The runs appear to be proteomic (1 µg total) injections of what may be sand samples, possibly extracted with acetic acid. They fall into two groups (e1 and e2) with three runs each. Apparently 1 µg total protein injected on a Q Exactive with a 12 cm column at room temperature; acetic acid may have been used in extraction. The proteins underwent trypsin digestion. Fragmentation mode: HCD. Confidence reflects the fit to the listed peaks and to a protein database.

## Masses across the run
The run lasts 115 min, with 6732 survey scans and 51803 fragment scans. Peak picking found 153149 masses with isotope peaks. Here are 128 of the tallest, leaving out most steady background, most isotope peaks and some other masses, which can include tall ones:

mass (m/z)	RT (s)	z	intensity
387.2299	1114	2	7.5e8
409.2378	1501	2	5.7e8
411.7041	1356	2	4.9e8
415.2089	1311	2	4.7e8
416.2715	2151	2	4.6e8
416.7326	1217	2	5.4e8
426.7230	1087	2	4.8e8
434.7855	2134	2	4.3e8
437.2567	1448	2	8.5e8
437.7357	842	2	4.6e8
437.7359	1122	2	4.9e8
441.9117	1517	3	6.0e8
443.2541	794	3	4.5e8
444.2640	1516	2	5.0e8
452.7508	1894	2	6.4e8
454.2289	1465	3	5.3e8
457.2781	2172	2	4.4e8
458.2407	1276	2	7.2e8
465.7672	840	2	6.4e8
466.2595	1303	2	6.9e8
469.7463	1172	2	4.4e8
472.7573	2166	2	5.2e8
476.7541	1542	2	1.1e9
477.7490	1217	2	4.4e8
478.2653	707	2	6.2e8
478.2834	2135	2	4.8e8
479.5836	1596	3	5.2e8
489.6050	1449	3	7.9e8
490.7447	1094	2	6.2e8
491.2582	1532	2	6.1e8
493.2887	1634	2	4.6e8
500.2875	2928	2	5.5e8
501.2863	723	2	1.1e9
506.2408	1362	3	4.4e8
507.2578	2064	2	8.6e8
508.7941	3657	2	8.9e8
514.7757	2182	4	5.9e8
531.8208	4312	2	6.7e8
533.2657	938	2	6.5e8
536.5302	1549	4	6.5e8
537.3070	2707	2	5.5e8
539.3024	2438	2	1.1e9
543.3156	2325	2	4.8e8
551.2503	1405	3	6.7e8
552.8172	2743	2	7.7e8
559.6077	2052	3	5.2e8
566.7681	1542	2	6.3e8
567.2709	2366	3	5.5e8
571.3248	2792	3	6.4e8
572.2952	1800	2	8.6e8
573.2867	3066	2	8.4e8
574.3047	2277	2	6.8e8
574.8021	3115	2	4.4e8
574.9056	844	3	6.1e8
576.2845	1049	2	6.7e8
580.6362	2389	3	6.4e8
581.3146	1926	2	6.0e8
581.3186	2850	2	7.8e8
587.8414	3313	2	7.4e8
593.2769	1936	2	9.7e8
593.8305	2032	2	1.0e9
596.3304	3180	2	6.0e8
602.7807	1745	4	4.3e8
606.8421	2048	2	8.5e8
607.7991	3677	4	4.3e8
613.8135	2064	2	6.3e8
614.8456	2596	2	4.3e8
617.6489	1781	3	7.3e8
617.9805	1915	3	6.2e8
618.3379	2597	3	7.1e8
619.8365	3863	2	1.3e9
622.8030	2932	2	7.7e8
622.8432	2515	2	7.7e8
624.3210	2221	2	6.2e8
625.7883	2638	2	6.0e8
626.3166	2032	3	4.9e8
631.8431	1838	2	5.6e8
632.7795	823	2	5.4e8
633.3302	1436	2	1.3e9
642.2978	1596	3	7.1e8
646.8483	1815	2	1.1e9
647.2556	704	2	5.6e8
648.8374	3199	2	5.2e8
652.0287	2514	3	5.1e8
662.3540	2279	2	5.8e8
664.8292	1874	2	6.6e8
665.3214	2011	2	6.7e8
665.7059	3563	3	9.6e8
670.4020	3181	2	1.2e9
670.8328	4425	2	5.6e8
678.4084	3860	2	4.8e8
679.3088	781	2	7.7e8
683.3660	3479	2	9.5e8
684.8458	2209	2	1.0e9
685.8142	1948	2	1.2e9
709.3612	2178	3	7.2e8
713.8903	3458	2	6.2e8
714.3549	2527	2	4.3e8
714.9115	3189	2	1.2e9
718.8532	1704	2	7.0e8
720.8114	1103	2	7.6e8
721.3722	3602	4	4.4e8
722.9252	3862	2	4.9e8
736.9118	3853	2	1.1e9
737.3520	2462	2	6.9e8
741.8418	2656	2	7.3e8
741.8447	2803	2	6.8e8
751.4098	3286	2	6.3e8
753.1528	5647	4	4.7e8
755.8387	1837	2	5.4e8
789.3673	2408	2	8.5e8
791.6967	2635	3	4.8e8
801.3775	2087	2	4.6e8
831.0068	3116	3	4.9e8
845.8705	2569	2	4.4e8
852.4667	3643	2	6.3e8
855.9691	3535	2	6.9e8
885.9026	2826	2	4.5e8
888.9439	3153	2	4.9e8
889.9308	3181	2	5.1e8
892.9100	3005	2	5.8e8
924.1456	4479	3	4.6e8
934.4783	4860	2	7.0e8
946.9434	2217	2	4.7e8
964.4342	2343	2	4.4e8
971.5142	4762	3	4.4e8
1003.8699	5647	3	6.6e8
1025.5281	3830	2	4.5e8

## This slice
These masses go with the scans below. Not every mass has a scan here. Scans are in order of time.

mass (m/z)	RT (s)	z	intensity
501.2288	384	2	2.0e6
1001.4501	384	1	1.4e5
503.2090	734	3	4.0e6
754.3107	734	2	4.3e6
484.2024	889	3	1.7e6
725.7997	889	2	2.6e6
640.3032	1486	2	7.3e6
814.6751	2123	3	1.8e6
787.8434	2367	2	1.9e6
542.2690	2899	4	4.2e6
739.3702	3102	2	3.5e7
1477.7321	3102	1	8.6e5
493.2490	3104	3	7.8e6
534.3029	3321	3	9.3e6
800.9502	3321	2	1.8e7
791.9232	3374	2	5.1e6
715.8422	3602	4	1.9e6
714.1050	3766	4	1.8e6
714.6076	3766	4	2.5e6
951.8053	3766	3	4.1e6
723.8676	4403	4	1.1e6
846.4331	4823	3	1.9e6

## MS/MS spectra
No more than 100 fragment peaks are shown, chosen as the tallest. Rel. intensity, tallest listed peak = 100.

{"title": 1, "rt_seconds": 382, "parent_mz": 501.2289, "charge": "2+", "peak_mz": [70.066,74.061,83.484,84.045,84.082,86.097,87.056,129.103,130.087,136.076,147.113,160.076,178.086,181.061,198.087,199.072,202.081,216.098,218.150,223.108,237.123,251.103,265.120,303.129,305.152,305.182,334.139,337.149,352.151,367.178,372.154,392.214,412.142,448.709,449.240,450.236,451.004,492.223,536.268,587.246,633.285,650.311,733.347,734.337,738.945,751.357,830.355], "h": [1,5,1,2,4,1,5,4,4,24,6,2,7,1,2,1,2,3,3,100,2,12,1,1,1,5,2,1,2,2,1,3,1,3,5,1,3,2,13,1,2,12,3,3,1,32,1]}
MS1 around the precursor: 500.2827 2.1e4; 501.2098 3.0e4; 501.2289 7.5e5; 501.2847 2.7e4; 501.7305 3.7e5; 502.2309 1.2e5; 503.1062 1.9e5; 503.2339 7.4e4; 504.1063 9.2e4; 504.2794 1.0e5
Hits:
  SYTNSGSSAK [strong]
Peak annotations:
  147.11 y1
  218.15 y2
  305.18 y3
  392.21 y4
  449.24 y5
  536.27 y6
  650.31 y7
  751.36 y8
  251.10 b2
  352.15 b3
  129.10 y1-H2O
  130.09 y1-NH3
  633.29 y7-NH3
  733.35 y8-H2O
  734.34 y8-NH3
  367.18 y8-H2O++
  448.71 y9-H2O++
  334.14 b3-H2O
  223.11 a2
  492.22 prec-H2O++
  198.09 int. TN-H2O
  202.08 int. NS
  216.10 int. TN
  237.12 int. YT-CO
  265.12 int. YT
  303.13 int. TNS
  74.06 immonium T
  84.08 immonium K-NH3
  87.06 immonium N
  136.08 immonium Y

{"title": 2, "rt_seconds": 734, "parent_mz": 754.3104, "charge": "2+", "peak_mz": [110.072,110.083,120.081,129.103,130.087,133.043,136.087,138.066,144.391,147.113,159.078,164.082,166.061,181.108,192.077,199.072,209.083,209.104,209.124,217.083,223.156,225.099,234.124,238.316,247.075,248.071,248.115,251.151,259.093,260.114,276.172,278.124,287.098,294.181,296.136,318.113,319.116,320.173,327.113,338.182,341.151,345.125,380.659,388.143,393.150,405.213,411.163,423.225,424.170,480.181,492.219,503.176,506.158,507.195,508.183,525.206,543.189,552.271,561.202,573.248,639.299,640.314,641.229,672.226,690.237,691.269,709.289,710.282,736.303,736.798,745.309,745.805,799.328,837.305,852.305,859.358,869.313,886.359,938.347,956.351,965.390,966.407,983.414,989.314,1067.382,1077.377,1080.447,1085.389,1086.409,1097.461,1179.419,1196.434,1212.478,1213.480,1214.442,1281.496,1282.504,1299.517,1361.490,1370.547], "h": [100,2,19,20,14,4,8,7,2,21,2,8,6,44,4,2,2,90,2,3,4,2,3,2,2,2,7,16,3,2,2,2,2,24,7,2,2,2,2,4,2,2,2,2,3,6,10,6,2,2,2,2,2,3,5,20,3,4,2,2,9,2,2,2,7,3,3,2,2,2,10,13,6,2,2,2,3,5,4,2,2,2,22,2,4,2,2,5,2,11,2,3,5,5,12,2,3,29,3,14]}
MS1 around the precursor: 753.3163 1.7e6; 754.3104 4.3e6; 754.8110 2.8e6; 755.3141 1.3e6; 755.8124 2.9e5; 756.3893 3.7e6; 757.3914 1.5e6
Hits:
  HASDNPSC[Carbamidomethyl]SEEFK [very strong]
Peak annotations:
  147.11 y1
  294.18 y2
  423.23 y3
  552.27 y4
  639.30 y5
  799.33 y6
  886.36 y7
  983.41 y8
  1097.46 y9
  1212.48 y10
  1299.52 y11
  1370.55 y12
  209.10 b2
  296.14 b3
  411.16 b4
  525.21 b5
  709.29 b7
  869.31 b8
  956.35 b9
  1085.39 b10
  1214.44 b11
  1361.49 b12
  129.10 y1-H2O
  130.09 y1-NH3
  276.17 y2-H2O
  405.21 y3-H2O
  1281.50 y11-H2O
  1282.50 y11-NH3
  278.12 b3-H2O
  393.15 b4-H2O
  507.20 b5-H2O
  508.18 b5-NH3
  852.31 b8-NH3
  938.35 b9-H2O
  1067.38 b10-H2O
  1196.43 b11-H2O
  181.11 a2
  745.31 prec-H2O++
  745.81 prec-NH3++
  159.08 int. AS
  199.07 int. SE-H2O
  217.08 int. SE
  248.07 int. SC[Carbamidomethyl]
  259.09 int. EE
  327.11 int. PSC[Carbamidomethyl]-H2O
  345.13 int. PSC[Carbamidomethyl]
  388.14 int. ASDN
  506.16 int. C[Carbamidomethyl]SEE
  690.24 int. PSC[Carbamidomethyl]SEE
  110.07 immonium H
  120.08 immonium F
  133.04 immonium C(cam)
  1213.48 y10 isotope

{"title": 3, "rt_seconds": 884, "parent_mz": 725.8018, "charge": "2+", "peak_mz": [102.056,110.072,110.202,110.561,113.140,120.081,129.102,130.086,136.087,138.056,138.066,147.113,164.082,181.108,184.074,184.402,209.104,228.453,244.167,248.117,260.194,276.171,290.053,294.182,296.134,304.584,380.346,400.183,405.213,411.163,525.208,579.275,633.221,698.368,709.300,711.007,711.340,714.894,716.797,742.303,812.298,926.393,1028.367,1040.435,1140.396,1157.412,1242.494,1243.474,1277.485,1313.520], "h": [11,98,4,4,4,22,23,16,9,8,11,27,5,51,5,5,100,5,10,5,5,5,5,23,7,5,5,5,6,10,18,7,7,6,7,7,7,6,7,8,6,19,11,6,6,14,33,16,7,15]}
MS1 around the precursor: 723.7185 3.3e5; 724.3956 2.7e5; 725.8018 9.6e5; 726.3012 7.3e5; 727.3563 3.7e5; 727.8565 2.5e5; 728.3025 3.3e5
Against scan 2, this peptide measures about 57.02 Da lighter. Shared peaks include scan 2's b2, b3, b4, b5, b7, y1 and y2. Shifted by that mass: scan 2's b8 to 812.30, b10 to 1028.37, b11 to 1157.41, y6 to 742.30, y8 to 926.39.
Hits:
  HASDNPSCSEEFK [very strong]
Peak annotations:
  147.11 y1
  294.18 y2
  742.30 y6
  926.39 y8
  1040.44 y9
  1242.49 y11
  1313.52 y12
  209.10 b2
  296.13 b3
  411.16 b4
  525.21 b5
  709.30 b7
  812.30 b8
  1028.37 b10
  1157.41 b11
  129.10 y1-H2O
  130.09 y1-NH3
  276.17 y2-H2O
  405.21 y3-H2O
  1140.40 b11-NH3
  181.11 a2
  716.80 prec-H2O++
  633.22 int. PSCSEE
  102.06 immonium E
  110.07 immonium H
  120.08 immonium F

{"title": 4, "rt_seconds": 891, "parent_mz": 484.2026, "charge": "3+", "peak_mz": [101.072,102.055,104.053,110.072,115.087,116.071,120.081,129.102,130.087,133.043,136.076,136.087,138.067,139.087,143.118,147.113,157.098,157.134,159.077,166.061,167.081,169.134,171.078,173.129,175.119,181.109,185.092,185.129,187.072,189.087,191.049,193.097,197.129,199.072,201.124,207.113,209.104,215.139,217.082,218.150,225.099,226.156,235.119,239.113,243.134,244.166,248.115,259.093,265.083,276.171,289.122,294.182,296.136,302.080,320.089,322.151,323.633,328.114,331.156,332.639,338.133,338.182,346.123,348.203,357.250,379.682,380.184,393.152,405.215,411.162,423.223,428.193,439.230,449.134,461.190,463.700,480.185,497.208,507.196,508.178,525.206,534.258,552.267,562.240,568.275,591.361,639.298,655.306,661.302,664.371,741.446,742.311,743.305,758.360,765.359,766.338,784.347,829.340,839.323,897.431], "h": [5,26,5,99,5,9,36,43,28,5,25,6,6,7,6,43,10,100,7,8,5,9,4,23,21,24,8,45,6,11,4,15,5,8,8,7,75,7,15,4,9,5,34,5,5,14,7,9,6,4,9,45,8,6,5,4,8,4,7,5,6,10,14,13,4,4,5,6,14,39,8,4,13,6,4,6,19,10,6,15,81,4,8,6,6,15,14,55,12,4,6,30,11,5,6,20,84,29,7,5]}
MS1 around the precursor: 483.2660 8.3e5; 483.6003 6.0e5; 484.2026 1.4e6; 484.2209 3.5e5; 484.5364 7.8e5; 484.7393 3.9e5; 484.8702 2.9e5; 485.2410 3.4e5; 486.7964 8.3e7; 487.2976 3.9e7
Same neutral mass as scan 3, in a different charge state and at about the same time. The peaks in common include scan 3's b2, b3, b4, b5, y1, y2 and y6.
Hits:
  HASDNPSCSEEFK [very strong]
Peak annotations:
  147.11 y1
  294.18 y2
  423.22 y3
  552.27 y4
  639.30 y5
  742.31 y6
  829.34 y7
  463.70 y8++
  209.10 b2
  296.14 b3
  411.16 b4
  525.21 b5
  129.10 y1-H2O
  130.09 y1-NH3
  276.17 y2-H2O
  405.22 y3-H2O
  534.26 y4-H2O
  393.15 b4-H2O
  507.20 b5-H2O
  508.18 b5-NH3
  181.11 a2
  497.21 a5
  302.08 int. CSE-H2O
  320.09 int. CSE
  328.11 int. SEE-H2O
  346.12 int. SEE
  449.13 int. CSEE
  102.06 immonium E
  110.07 immonium H
  120.08 immonium F

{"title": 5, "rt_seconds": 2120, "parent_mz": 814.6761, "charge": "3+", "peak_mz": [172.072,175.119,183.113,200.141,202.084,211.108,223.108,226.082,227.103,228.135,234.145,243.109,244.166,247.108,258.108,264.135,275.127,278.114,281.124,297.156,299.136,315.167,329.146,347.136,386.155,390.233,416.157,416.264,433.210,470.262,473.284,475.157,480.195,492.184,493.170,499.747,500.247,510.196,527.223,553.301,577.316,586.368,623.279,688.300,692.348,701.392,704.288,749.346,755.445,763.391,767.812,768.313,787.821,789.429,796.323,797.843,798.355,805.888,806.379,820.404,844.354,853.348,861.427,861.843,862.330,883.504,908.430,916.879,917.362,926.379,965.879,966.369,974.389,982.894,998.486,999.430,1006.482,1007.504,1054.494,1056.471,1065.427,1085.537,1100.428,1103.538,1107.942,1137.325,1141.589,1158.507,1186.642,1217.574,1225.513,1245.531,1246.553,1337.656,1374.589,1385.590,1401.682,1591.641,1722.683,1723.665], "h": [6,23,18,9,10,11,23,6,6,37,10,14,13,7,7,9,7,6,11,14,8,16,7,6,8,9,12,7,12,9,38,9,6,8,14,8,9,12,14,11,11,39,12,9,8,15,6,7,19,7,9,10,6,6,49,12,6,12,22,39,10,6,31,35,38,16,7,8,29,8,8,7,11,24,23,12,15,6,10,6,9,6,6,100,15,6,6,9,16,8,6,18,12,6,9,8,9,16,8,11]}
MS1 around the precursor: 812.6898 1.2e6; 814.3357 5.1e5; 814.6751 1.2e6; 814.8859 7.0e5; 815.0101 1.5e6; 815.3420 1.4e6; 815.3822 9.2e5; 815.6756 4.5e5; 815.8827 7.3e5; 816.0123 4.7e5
Hits:
  LNSYNQMGC[Carbamidomethyl]ESC[Carbamidomethyl]HC[Carbamidomethyl]DIGGALR [very strong]
Peak annotations:
  175.12 y1
  416.26 y4
  473.28 y5
  586.37 y6
  701.39 y7
  861.43 y8
  998.49 y9
  499.75 y9++
  1158.51 y10
  623.28 y11++
  1374.59 y12
  767.81 y13++
  1591.64 y14
  796.32 y14++
  1722.68 y15
  861.84 y15++
  982.89 y17++
  1107.94 y19++
  228.14 b2
  315.17 b3
  787.82 y14-NH3++
  916.88 y16-H2O++
  917.36 y16-NH3++
  974.39 y17-NH3++
  211.11 b2-NH3
  297.16 b3-H2O
  200.14 a2
  500.25 y9++ isotope
  768.31 y13++ isotope

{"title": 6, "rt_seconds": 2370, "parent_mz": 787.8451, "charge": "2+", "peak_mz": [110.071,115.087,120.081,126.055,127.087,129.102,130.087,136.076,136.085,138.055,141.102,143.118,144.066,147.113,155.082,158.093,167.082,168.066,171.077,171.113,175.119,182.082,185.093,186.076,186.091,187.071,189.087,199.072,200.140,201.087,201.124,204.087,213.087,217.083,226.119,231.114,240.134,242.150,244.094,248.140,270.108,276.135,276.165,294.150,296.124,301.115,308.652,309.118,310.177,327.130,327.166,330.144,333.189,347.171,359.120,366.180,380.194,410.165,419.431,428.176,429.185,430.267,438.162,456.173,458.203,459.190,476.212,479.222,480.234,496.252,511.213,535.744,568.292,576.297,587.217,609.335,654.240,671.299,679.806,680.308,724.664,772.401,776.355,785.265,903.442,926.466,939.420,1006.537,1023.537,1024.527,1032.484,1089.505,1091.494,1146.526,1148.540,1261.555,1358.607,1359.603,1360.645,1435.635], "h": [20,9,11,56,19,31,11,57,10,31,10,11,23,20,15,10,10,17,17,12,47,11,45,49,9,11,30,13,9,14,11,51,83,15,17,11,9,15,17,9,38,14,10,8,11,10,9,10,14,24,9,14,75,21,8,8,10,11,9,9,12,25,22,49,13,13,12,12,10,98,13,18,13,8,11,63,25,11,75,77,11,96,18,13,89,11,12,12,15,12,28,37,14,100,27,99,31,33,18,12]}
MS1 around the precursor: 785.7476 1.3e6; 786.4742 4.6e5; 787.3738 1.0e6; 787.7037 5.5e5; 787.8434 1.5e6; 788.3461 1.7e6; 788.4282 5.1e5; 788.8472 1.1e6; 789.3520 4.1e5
Hits:
  ESPDGGEMYLYGTR [very strong]
Peak annotations:
  175.12 y1
  276.17 y2
  333.19 y3
  496.25 y4
  609.34 y5
  772.40 y6
  903.44 y7
  1032.48 y8
  1089.51 y9
  1146.53 y10
  1261.56 y11
  1358.61 y12
  679.81 y12++
  217.08 b2
  158.09 y1-NH3
  479.22 y4-NH3
  671.30 y12-NH3++
  199.07 b2-H2O
  296.12 b3-H2O
  654.24 b7-H2O
  189.09 a2
  167.08 int. SP-H2O
  185.09 int. SP
  187.07 int. GE
  213.09 int. PD
  244.09 int. GGE
  270.11 int. PDG
  327.13 int. PDGG
  359.12 int. DGGE
  456.17 int. PDGGE
  587.22 int. PDGGEM
  136.08 immonium Y
  680.31 y12++ isotope
  1359.60 y12 isotope

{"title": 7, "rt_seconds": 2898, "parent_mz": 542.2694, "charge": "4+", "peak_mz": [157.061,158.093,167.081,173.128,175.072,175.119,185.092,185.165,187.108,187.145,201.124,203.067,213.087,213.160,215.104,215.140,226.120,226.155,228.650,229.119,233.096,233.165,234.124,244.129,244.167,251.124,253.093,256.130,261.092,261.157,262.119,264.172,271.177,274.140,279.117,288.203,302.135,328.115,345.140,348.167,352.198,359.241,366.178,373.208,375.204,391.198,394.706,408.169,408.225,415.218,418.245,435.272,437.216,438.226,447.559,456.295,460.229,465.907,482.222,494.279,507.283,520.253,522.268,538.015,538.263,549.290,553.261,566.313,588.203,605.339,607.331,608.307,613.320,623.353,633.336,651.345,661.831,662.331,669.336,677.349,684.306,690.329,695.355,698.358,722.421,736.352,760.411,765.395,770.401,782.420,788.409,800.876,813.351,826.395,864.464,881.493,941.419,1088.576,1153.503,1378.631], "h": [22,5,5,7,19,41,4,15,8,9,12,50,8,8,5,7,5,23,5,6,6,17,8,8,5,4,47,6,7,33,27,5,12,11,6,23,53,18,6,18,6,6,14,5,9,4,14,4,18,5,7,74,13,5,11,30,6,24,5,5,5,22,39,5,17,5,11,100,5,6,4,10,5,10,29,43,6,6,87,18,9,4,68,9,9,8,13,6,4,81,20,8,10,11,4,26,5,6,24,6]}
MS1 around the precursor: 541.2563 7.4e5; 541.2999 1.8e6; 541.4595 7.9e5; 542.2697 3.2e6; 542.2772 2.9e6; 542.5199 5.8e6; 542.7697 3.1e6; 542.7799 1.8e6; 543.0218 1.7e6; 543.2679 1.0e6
Hits:
  HDLATLHPKPDDMEMFIR [very strong]
Peak annotations:
  175.12 y1
  288.20 y2
  435.27 y3
  566.31 y4
  695.36 y5
  826.40 y6
  941.42 y7
  1153.50 y9
  253.09 b2
  366.18 b3
  437.22 b4
  538.26 b5
  651.35 b6
  788.41 b7
  394.71 b7++
  507.28 b9++
  613.32 b11++
  447.56 b12+++
  736.35 b13++
  800.88 b14++
  158.09 y1-NH3
  271.18 y2-NH3
  418.25 y3-NH3
  549.29 y4-NH3
  677.35 y5-H2O
  348.17 b3-H2O
  520.25 b5-H2O
  633.34 b6-H2O
  770.40 b7-H2O
  661.83 b12-H2O++
  623.35 a6
  760.41 a7
  538.02 prec-NH3++++
  185.09 int. PD-CO
  187.15 int. TL-CO
  201.12 int. DL-CO
  213.09 int. PD
  215.14 int. TL
  226.16 int. PK
  229.12 int. DL
  233.10 int. ME-CO
  251.12 int. MF-CO
  261.09 int. ME
  279.12 int. MF
  328.12 int. PDD
  352.20 int. TLH
  553.26 int. PKPDD
  684.31 int. PKPDDM
  662.33 b12-H2O++ isotope

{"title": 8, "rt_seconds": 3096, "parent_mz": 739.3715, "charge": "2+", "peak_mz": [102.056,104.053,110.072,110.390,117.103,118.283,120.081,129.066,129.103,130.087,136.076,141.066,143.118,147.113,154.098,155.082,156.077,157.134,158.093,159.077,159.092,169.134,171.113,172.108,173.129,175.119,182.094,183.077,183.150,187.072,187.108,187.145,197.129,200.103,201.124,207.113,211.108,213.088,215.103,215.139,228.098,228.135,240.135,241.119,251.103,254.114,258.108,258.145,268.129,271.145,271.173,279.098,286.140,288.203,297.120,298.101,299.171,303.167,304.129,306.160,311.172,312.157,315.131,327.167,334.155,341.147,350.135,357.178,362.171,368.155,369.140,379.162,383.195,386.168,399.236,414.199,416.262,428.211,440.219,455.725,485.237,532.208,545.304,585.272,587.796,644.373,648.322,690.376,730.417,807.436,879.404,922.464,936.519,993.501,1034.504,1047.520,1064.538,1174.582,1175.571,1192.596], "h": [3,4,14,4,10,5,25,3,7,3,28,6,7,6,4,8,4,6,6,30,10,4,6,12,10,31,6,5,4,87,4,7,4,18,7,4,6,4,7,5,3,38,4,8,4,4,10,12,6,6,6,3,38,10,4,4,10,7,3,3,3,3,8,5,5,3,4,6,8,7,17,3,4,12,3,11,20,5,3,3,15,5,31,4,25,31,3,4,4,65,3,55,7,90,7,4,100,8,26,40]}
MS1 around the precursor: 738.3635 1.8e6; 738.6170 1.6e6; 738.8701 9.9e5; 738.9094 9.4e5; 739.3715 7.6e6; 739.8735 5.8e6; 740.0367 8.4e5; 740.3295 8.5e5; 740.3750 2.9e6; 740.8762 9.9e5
Hits:
  DAVQAADYVEQLR [very strong]
Peak annotations:
  175.12 y1
  288.20 y2
  416.26 y3
  545.30 y4
  644.37 y5
  807.44 y6
  922.46 y7
  993.50 y8
  1064.54 y9
  1192.60 y10
  187.07 b2
  286.14 b3
  414.20 b4
  485.24 b5
  158.09 y1-NH3
  399.24 y3-NH3
  1047.52 y9-NH3
  1174.58 y10-H2O
  1175.57 y10-NH3
  587.80 y10-H2O++
  268.13 b3-H2O
  159.08 a2
  258.15 a3
  143.12 int. AV-CO
  171.11 int. AV
  172.11 int. QA-CO
  200.10 int. QA
  228.14 int. VQ
  251.10 int. DY-CO
  258.11 int. EQ
  279.10 int. DY
  299.17 int. AVQ
  350.14 int. ADY
  357.18 int. VEQ
  386.17 int. QAAD
  102.06 immonium E
  136.08 immonium Y

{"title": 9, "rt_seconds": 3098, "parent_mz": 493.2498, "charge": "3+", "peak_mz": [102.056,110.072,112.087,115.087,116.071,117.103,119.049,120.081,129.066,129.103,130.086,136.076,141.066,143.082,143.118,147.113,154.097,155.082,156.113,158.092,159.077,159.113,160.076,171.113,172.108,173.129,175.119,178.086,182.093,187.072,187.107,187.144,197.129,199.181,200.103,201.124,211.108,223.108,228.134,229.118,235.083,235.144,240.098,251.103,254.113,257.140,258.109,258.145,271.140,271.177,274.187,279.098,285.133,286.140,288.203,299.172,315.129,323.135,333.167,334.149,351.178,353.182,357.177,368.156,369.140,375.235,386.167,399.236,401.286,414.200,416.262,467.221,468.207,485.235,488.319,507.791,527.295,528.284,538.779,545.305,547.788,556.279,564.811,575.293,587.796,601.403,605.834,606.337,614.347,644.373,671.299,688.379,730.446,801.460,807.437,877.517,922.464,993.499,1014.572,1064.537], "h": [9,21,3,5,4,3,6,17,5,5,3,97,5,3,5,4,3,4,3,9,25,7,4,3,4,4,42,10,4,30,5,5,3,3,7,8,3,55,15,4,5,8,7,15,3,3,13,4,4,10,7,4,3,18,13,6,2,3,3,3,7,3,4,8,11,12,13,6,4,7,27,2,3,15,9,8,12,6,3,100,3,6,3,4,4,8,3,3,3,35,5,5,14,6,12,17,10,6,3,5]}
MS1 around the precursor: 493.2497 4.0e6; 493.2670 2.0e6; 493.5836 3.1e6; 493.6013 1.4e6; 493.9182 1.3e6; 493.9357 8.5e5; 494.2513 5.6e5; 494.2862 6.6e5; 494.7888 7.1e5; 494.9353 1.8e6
The same neutral mass as scan 8, at another charge and at about the same time. Shared peaks include that scan's y2, y3, y4, y5, y6, y7, y8 and y9.
Hits:
  DAVQAADYVEQLR [very strong]
Peak annotations:
  175.12 y1
  288.20 y2
  416.26 y3
  545.31 y4
  644.37 y5
  807.44 y6
  922.46 y7
  993.50 y8
  1064.54 y9
  187.07 b2
  286.14 b3
  414.20 b4
  485.24 b5
  556.28 b6
  671.30 b7
  158.09 y1-NH3
  271.18 y2-NH3
  399.24 y3-NH3
  527.30 y4-H2O
  587.80 y10-H2O++
  467.22 b5-H2O
  468.21 b5-NH3
  159.08 a2
  258.15 a3
  115.09 int. AA-CO
  143.08 int. AA
  143.12 int. AV-CO
  171.11 int. AV
  172.11 int. QA-CO
  200.10 int. QA
  201.12 int. VE-CO
  211.11 int. VE-H2O
  228.13 int. VQ
  229.12 int. VE
  240.10 int. EQ-H2O
  251.10 int. DY-CO
  258.11 int. EQ
  271.14 int. QAA
  279.10 int. DY
  299.17 int. AVQ
  357.18 int. VEQ
  386.17 int. QAAD
  102.06 immonium E
  112.09 immonium R-NH3
  136.08 immonium Y

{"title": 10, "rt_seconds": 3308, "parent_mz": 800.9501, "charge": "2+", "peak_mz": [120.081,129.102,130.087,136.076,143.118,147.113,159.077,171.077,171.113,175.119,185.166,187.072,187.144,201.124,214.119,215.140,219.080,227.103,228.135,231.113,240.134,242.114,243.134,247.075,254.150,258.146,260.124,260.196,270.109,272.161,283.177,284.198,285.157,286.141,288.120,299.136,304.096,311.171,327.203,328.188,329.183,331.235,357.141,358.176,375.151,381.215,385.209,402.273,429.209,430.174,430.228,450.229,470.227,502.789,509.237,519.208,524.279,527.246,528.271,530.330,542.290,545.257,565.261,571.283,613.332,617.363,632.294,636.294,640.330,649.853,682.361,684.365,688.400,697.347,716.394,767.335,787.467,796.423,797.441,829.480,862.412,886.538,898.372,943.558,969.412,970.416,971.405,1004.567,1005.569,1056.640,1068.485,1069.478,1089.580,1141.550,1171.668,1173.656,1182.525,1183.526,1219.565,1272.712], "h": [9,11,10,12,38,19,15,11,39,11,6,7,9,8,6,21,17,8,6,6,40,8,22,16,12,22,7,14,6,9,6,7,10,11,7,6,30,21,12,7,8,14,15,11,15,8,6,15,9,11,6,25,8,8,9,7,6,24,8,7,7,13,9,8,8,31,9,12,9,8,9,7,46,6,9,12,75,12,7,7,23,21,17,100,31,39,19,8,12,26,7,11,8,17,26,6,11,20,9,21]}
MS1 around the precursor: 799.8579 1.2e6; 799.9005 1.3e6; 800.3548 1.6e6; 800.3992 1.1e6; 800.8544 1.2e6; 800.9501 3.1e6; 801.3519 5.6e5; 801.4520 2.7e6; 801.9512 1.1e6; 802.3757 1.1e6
Hits:
  GLSATDLGVVASQAALK [very strong]
Peak annotations:
  147.11 y1
  260.20 y2
  331.24 y3
  402.27 y4
  530.33 y5
  617.36 y6
  688.40 y7
  787.47 y8
  886.54 y9
  943.56 y10
  1056.64 y11
  1171.67 y12
  1272.71 y13
  171.11 b2
  258.15 b3
  329.18 b4
  430.23 b5
  545.26 b6
  129.10 y1-H2O
  130.09 y1-NH3
  240.13 b3-H2O
  311.17 b4-H2O
  527.25 b6-H2O
  640.33 b7-H2O
  697.35 b8-H2O
  796.42 b9-H2O
  143.12 a2
  159.08 int. SA
  201.12 int. LS
  242.11 int. SAT-H2O
  254.15 int. LSA-H2O
  260.12 int. SAT
  270.11 int. ATD-H2O
  272.16 int. LSA
  286.14 int. DLG
  288.12 int. ATD
  327.20 int. GVVA
  375.15 int. SATD
  385.21 int. DLGV
Looks chimeric with: DMGLNVAMMADSTSR (2+, m/z 799.85): y1 175.12, b2 247.08, b3 304.10, y4 450.23, y5 565.26, y6 636.29, y7 767.34, y8 898.37, y9 969.41, y10 1068.49, y11 1182.53

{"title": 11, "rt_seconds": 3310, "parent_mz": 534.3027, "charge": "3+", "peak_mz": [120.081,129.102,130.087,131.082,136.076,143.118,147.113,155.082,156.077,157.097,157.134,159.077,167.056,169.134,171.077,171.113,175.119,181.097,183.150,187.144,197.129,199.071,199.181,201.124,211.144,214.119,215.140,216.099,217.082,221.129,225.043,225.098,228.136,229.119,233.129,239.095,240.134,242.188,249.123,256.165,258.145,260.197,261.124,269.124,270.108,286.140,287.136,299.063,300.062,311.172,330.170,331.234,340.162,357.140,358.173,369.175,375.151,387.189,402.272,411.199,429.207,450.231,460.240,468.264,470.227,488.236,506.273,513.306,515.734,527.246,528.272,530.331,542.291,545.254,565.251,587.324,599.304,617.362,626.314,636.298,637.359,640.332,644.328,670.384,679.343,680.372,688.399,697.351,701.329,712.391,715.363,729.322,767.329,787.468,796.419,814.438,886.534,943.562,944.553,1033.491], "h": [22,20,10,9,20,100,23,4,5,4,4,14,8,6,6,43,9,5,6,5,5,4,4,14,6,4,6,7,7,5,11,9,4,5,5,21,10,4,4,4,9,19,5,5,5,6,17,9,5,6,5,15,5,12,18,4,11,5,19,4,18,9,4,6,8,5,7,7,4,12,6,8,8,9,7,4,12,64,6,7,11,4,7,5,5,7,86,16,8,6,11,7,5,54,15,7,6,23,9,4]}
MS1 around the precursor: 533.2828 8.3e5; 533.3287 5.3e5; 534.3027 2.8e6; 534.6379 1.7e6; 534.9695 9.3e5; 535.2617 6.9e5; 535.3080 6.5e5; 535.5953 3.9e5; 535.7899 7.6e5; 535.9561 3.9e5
The same neutral mass as scan 10, in a different charge state and at about the same time. Shared peaks include that scan's y3, y4, y5, y6, y7, y8, y9 and y10.
Hits:
  GLSATDLGVVASQAALK [very strong]
Peak annotations:
  147.11 y1
  260.20 y2
  331.23 y3
  402.27 y4
  530.33 y5
  617.36 y6
  688.40 y7
  787.47 y8
  886.53 y9
  943.56 y10
  171.11 b2
  258.15 b3
  545.25 b6
  715.36 b8
  814.44 b9
  129.10 y1-H2O
  130.09 y1-NH3
  242.19 y2-H2O
  513.31 y5-NH3
  670.38 y7-H2O
  240.13 b3-H2O
  311.17 b4-H2O
  527.25 b6-H2O
  640.33 b7-H2O
  697.35 b8-H2O
  796.42 b9-H2O
  143.12 a2
  131.08 int. SA-CO
  157.10 int. GV
  159.08 int. SA
  199.07 int. TD-H2O
  201.12 int. LS
  216.10 int. SQ
  217.08 int. TD
  229.12 int. DL
  256.17 int. GVV
  269.12 int. ASQ-H2O
  286.14 int. DLG
  287.14 int. ASQ
  358.17 int. ASQA
  375.15 int. SATD
  387.19 int. TDLG

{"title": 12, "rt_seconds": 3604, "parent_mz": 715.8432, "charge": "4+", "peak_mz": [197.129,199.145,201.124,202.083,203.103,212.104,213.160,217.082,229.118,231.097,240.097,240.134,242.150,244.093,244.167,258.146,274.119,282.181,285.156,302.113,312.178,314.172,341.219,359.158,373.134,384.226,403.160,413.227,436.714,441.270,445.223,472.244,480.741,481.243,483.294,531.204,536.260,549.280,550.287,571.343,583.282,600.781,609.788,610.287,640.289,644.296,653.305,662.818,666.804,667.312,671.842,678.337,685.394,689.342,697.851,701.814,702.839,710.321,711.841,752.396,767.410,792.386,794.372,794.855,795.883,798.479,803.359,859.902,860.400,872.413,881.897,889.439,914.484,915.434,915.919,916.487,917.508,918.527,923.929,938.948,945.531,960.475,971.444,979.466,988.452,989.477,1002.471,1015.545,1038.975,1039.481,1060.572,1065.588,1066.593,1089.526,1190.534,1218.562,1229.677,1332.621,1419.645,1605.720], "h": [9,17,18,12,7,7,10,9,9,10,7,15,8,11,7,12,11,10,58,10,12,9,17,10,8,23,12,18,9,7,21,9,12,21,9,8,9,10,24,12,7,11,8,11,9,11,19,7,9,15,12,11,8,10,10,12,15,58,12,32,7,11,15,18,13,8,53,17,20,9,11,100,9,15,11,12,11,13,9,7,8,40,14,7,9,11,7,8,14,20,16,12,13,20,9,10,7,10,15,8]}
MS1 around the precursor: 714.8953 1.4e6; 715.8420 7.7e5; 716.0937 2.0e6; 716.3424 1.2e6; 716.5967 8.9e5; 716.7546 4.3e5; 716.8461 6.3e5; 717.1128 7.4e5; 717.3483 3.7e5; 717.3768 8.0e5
Hits:
  GQVVVDWTEQLWSNEEAPNQHTHR [very strong]
Peak annotations:
  312.18 y2
  413.23 y3
  550.29 y4
  678.34 y5
  792.39 y6
  889.44 y7
  445.22 y7++
  960.48 y8
  480.74 y8++
  1089.53 y9
  1218.56 y10
  609.79 y10++
  1332.62 y11
  666.80 y11++
  1419.65 y12
  710.32 y12++
  1605.72 y13
  803.36 y13++
  859.90 y14++
  923.93 y15++
  988.45 y16++
  1038.98 y17++
  285.16 b3
  384.23 b4
  483.29 b5
  872.41 y7-NH3
  436.71 y7-NH3++
  536.26 y9-H2O++
  600.78 y10-H2O++
  701.81 y12-NH3++
  794.86 y13-NH3++
  915.43 y15-NH3++
  199.15 int. VV
  202.08 int. SN
  203.10 int. TE-CO
  212.10 int. PN
  231.10 int. TE
  242.15 int. QL
  244.09 int. NE
  274.12 int. WS
  302.11 int. DW
  314.17 int. VVD
  359.16 int. TEQ
  373.13 int. NEE
  403.16 int. DWT
  472.24 int. TEQL
  610.29 y10++ isotope
  860.40 y14++ isotope
  1039.48 y17++ isotope

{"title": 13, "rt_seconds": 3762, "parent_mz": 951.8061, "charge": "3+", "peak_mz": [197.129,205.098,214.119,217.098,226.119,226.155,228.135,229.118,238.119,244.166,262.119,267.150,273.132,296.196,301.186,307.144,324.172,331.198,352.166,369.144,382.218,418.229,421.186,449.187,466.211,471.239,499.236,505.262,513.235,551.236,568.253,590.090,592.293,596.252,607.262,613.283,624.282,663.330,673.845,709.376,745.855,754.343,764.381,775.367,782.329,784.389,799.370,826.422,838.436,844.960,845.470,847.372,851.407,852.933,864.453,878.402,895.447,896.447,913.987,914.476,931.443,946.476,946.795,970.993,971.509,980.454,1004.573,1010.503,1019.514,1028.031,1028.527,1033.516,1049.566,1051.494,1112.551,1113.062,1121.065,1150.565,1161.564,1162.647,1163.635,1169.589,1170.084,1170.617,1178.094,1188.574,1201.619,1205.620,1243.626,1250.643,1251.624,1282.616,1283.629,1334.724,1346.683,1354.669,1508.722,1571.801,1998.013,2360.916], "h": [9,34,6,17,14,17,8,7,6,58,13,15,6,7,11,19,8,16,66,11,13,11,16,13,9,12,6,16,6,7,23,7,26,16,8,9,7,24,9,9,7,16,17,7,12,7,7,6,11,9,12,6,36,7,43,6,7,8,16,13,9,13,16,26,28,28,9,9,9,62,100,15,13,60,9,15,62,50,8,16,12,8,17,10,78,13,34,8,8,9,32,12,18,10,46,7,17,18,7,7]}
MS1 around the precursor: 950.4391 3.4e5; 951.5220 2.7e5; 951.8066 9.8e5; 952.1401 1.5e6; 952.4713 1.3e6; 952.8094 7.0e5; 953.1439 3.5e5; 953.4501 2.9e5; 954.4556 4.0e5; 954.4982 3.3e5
Hits:
  FGFFNWNNVRPQPVVAESTASSSSPK [very strong]
Peak annotations:
  244.17 y2
  331.20 y3
  418.23 y4
  505.26 y5
  592.29 y6
  663.33 y7
  764.38 y8
  851.41 y9
  980.45 y10
  1051.49 y11
  1150.57 y12
  1346.68 y14
  673.85 y14++
  1571.80 y16
  864.45 y17++
  913.99 y18++
  1028.03 y20++
  1121.07 y21++
  1178.09 y22++
  1251.62 y23++
  205.10 b2
  352.17 b3
  499.24 b4
  613.28 b5
  1282.62 b10
  226.16 y2-H2O
  1019.51 y20-NH3++
  1112.55 y21-NH3++
  1169.59 y22-NH3++
  596.25 b5-NH3
  782.33 b6-NH3
  745.86 b12-NH3++
  324.17 a3
  471.24 a4
  197.13 int. PV
  214.12 int. NV
  226.12 int. PQ
  262.12 int. FN
  296.20 int. PVV
  382.22 int. RPQ
  466.21 int. GFFN
  1028.53 y20++ isotope
  1170.08 y22-NH3++ isotope
  1283.63 b10 isotope

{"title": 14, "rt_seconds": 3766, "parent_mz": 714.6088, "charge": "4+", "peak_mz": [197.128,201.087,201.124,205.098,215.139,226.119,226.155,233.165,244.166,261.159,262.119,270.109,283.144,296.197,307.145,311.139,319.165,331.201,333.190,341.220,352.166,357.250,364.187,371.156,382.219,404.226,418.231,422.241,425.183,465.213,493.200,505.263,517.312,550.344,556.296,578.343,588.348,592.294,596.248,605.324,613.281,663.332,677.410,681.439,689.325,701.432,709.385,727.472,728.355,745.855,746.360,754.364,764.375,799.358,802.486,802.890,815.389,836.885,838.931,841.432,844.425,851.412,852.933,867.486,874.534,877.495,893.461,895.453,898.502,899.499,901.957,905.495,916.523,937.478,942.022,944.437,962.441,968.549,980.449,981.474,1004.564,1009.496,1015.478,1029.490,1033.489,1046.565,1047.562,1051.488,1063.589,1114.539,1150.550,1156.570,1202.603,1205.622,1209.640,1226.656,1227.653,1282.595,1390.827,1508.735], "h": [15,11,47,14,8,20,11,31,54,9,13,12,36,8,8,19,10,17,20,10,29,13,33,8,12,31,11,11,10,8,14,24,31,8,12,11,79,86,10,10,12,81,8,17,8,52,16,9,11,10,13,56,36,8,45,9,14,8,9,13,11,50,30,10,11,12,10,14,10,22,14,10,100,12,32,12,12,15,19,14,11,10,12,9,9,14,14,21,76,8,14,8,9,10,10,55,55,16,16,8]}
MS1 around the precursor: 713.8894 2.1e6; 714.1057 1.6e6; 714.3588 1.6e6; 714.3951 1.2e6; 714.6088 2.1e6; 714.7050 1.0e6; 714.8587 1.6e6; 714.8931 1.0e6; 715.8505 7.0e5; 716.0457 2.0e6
Hits:
  FGFFNWNNVRPQPVVAESTASSSSPK picked at isotope +2 [very strong]
Peak annotations:
  244.17 y2
  331.20 y3
  418.23 y4
  505.26 y5
  592.29 y6
  663.33 y7
  764.38 y8
  851.41 y9
  980.45 y10
  1051.49 y11
  1150.55 y12
  205.10 b2
  352.17 b3
  613.28 b5
  799.36 b6
  1282.60 b10
  754.36 b12++
  802.89 b13++
  901.96 b15++
  937.48 b16++
  226.16 y2-H2O
  746.36 y8-H2O
  962.44 y10-H2O
  1033.49 y11-H2O
  596.25 b5-NH3
  745.86 b12-NH3++
  893.46 b15-NH3++
  296.20 int. PVV
  382.22 int. RPQ
  422.24 int. PQPV

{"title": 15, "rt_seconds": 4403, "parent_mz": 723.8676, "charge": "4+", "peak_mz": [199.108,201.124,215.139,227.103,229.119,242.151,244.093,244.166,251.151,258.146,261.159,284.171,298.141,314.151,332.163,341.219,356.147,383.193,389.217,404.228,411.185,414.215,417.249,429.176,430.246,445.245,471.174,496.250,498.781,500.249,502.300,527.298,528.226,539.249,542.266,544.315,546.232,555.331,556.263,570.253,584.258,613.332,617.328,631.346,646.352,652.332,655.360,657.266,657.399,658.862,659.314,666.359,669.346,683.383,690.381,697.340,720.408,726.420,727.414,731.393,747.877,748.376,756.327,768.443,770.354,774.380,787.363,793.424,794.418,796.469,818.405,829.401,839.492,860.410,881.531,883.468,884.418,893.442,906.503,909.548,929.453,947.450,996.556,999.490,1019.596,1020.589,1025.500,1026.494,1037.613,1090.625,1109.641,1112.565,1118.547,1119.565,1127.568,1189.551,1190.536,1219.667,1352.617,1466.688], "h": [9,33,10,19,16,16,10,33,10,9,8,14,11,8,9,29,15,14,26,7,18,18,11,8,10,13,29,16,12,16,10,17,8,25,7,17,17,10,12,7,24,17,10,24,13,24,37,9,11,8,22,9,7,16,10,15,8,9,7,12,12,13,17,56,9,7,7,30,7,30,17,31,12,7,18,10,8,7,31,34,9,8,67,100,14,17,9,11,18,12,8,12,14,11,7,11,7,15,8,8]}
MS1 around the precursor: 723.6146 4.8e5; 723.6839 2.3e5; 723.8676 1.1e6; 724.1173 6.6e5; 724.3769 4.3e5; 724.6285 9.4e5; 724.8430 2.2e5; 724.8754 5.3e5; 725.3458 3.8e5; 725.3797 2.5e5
Hits:
  VSPSFIVLPEEDILYNEQSNDINQK picked at isotope +1 [strong]
Peak annotations:
  389.22 y3
  502.30 y4
  617.33 y5
  818.41 y7
  1189.55 y10
  1352.62 y11
  631.35 b6
  258.15 y2-NH3
  500.25 b5-H2O
  613.33 b6-H2O

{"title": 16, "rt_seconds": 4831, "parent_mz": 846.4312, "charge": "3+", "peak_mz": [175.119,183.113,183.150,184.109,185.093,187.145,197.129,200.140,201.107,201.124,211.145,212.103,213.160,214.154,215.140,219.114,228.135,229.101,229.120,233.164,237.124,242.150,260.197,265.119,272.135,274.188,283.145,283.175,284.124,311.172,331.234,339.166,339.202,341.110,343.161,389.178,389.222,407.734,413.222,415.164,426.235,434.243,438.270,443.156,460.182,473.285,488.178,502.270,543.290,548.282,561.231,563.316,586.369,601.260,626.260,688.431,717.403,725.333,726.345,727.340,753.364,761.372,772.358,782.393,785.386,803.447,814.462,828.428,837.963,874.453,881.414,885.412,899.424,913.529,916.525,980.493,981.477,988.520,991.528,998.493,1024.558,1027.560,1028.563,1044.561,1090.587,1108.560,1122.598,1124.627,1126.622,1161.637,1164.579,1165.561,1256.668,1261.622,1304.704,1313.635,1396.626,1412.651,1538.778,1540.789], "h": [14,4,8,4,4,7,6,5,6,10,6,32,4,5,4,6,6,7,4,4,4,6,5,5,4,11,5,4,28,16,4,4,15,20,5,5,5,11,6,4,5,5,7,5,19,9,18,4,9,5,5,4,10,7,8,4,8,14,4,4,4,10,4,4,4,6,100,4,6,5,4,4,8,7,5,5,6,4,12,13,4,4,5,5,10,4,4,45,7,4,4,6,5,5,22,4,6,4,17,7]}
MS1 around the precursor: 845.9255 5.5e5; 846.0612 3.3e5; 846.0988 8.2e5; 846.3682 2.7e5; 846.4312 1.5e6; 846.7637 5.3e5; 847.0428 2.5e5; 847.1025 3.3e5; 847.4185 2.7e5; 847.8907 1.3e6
Hits:
  DLGGMSPIQVPADMPNVPMLAINR picked at isotope +1 [very strong]
Peak annotations:
  175.12 y1
  473.29 y4
  586.37 y5
  717.40 y6
  814.46 y7
  407.73 y7++
  913.53 y8
  1027.56 y9
  1124.63 y10
  1538.78 y14
  988.52 y18++
  229.12 b2
  343.16 b4
  561.23 b6
  899.42 b9
  998.49 b10
  1412.65 b14
  272.14 y2-NH3
  761.37 y14-NH3++
  874.45 y16-H2O++
  753.36 b8-H2O
  881.41 b9-H2O
  980.49 b10-H2O
  981.48 b10-NH3
  201.12 a2
  228.14 int. LGG
  284.12 int. PAD
  311.17 int. PNV
  339.20 int. PIQ
  413.22 int. PMLA
  415.16 int. PADM
  426.24 int. SPIQ
  438.27 int. PIQV
  626.26 int. PADMPN
  1028.56 y9 isotope

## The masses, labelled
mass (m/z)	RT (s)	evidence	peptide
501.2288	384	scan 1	SYTNSGSSAK
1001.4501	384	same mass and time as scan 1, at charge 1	SYTNSGSSAK
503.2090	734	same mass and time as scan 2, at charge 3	HASDNPSC[Carbamidomethyl]SEEFK
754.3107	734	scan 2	HASDNPSC[Carbamidomethyl]SEEFK
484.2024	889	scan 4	HASDNPSCSEEFK
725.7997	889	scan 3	HASDNPSCSEEFK
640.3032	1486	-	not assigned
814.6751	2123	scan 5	LNSYNQMGC[Carbamidomethyl]ESC[Carbamidomethyl]HC[Carbamidomethyl]DIGGALR
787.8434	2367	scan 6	ESPDGGEMYLYGTR
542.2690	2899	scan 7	HDLATLHPKPDDMEMFIR
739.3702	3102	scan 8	DAVQAADYVEQLR
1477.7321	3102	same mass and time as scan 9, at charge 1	DAVQAADYVEQLR
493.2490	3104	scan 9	DAVQAADYVEQLR
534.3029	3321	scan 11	GLSATDLGVVASQAALK
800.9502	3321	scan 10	GLSATDLGVVASQAALK
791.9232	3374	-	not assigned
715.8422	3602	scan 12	GQVVVDWTEQLWSNEEAPNQHTHR
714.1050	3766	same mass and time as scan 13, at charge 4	FGFFNWNNVRPQPVVAESTASSSSPK
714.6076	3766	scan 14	FGFFNWNNVRPQPVVAESTASSSSPK picked at isotope +2
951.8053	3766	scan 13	FGFFNWNNVRPQPVVAESTASSSSPK
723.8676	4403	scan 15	VSPSFIVLPEEDILYNEQSNDINQK picked at isotope +1
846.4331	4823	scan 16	DLGGMSPIQVPADMPNVPMLAINR picked at isotope +1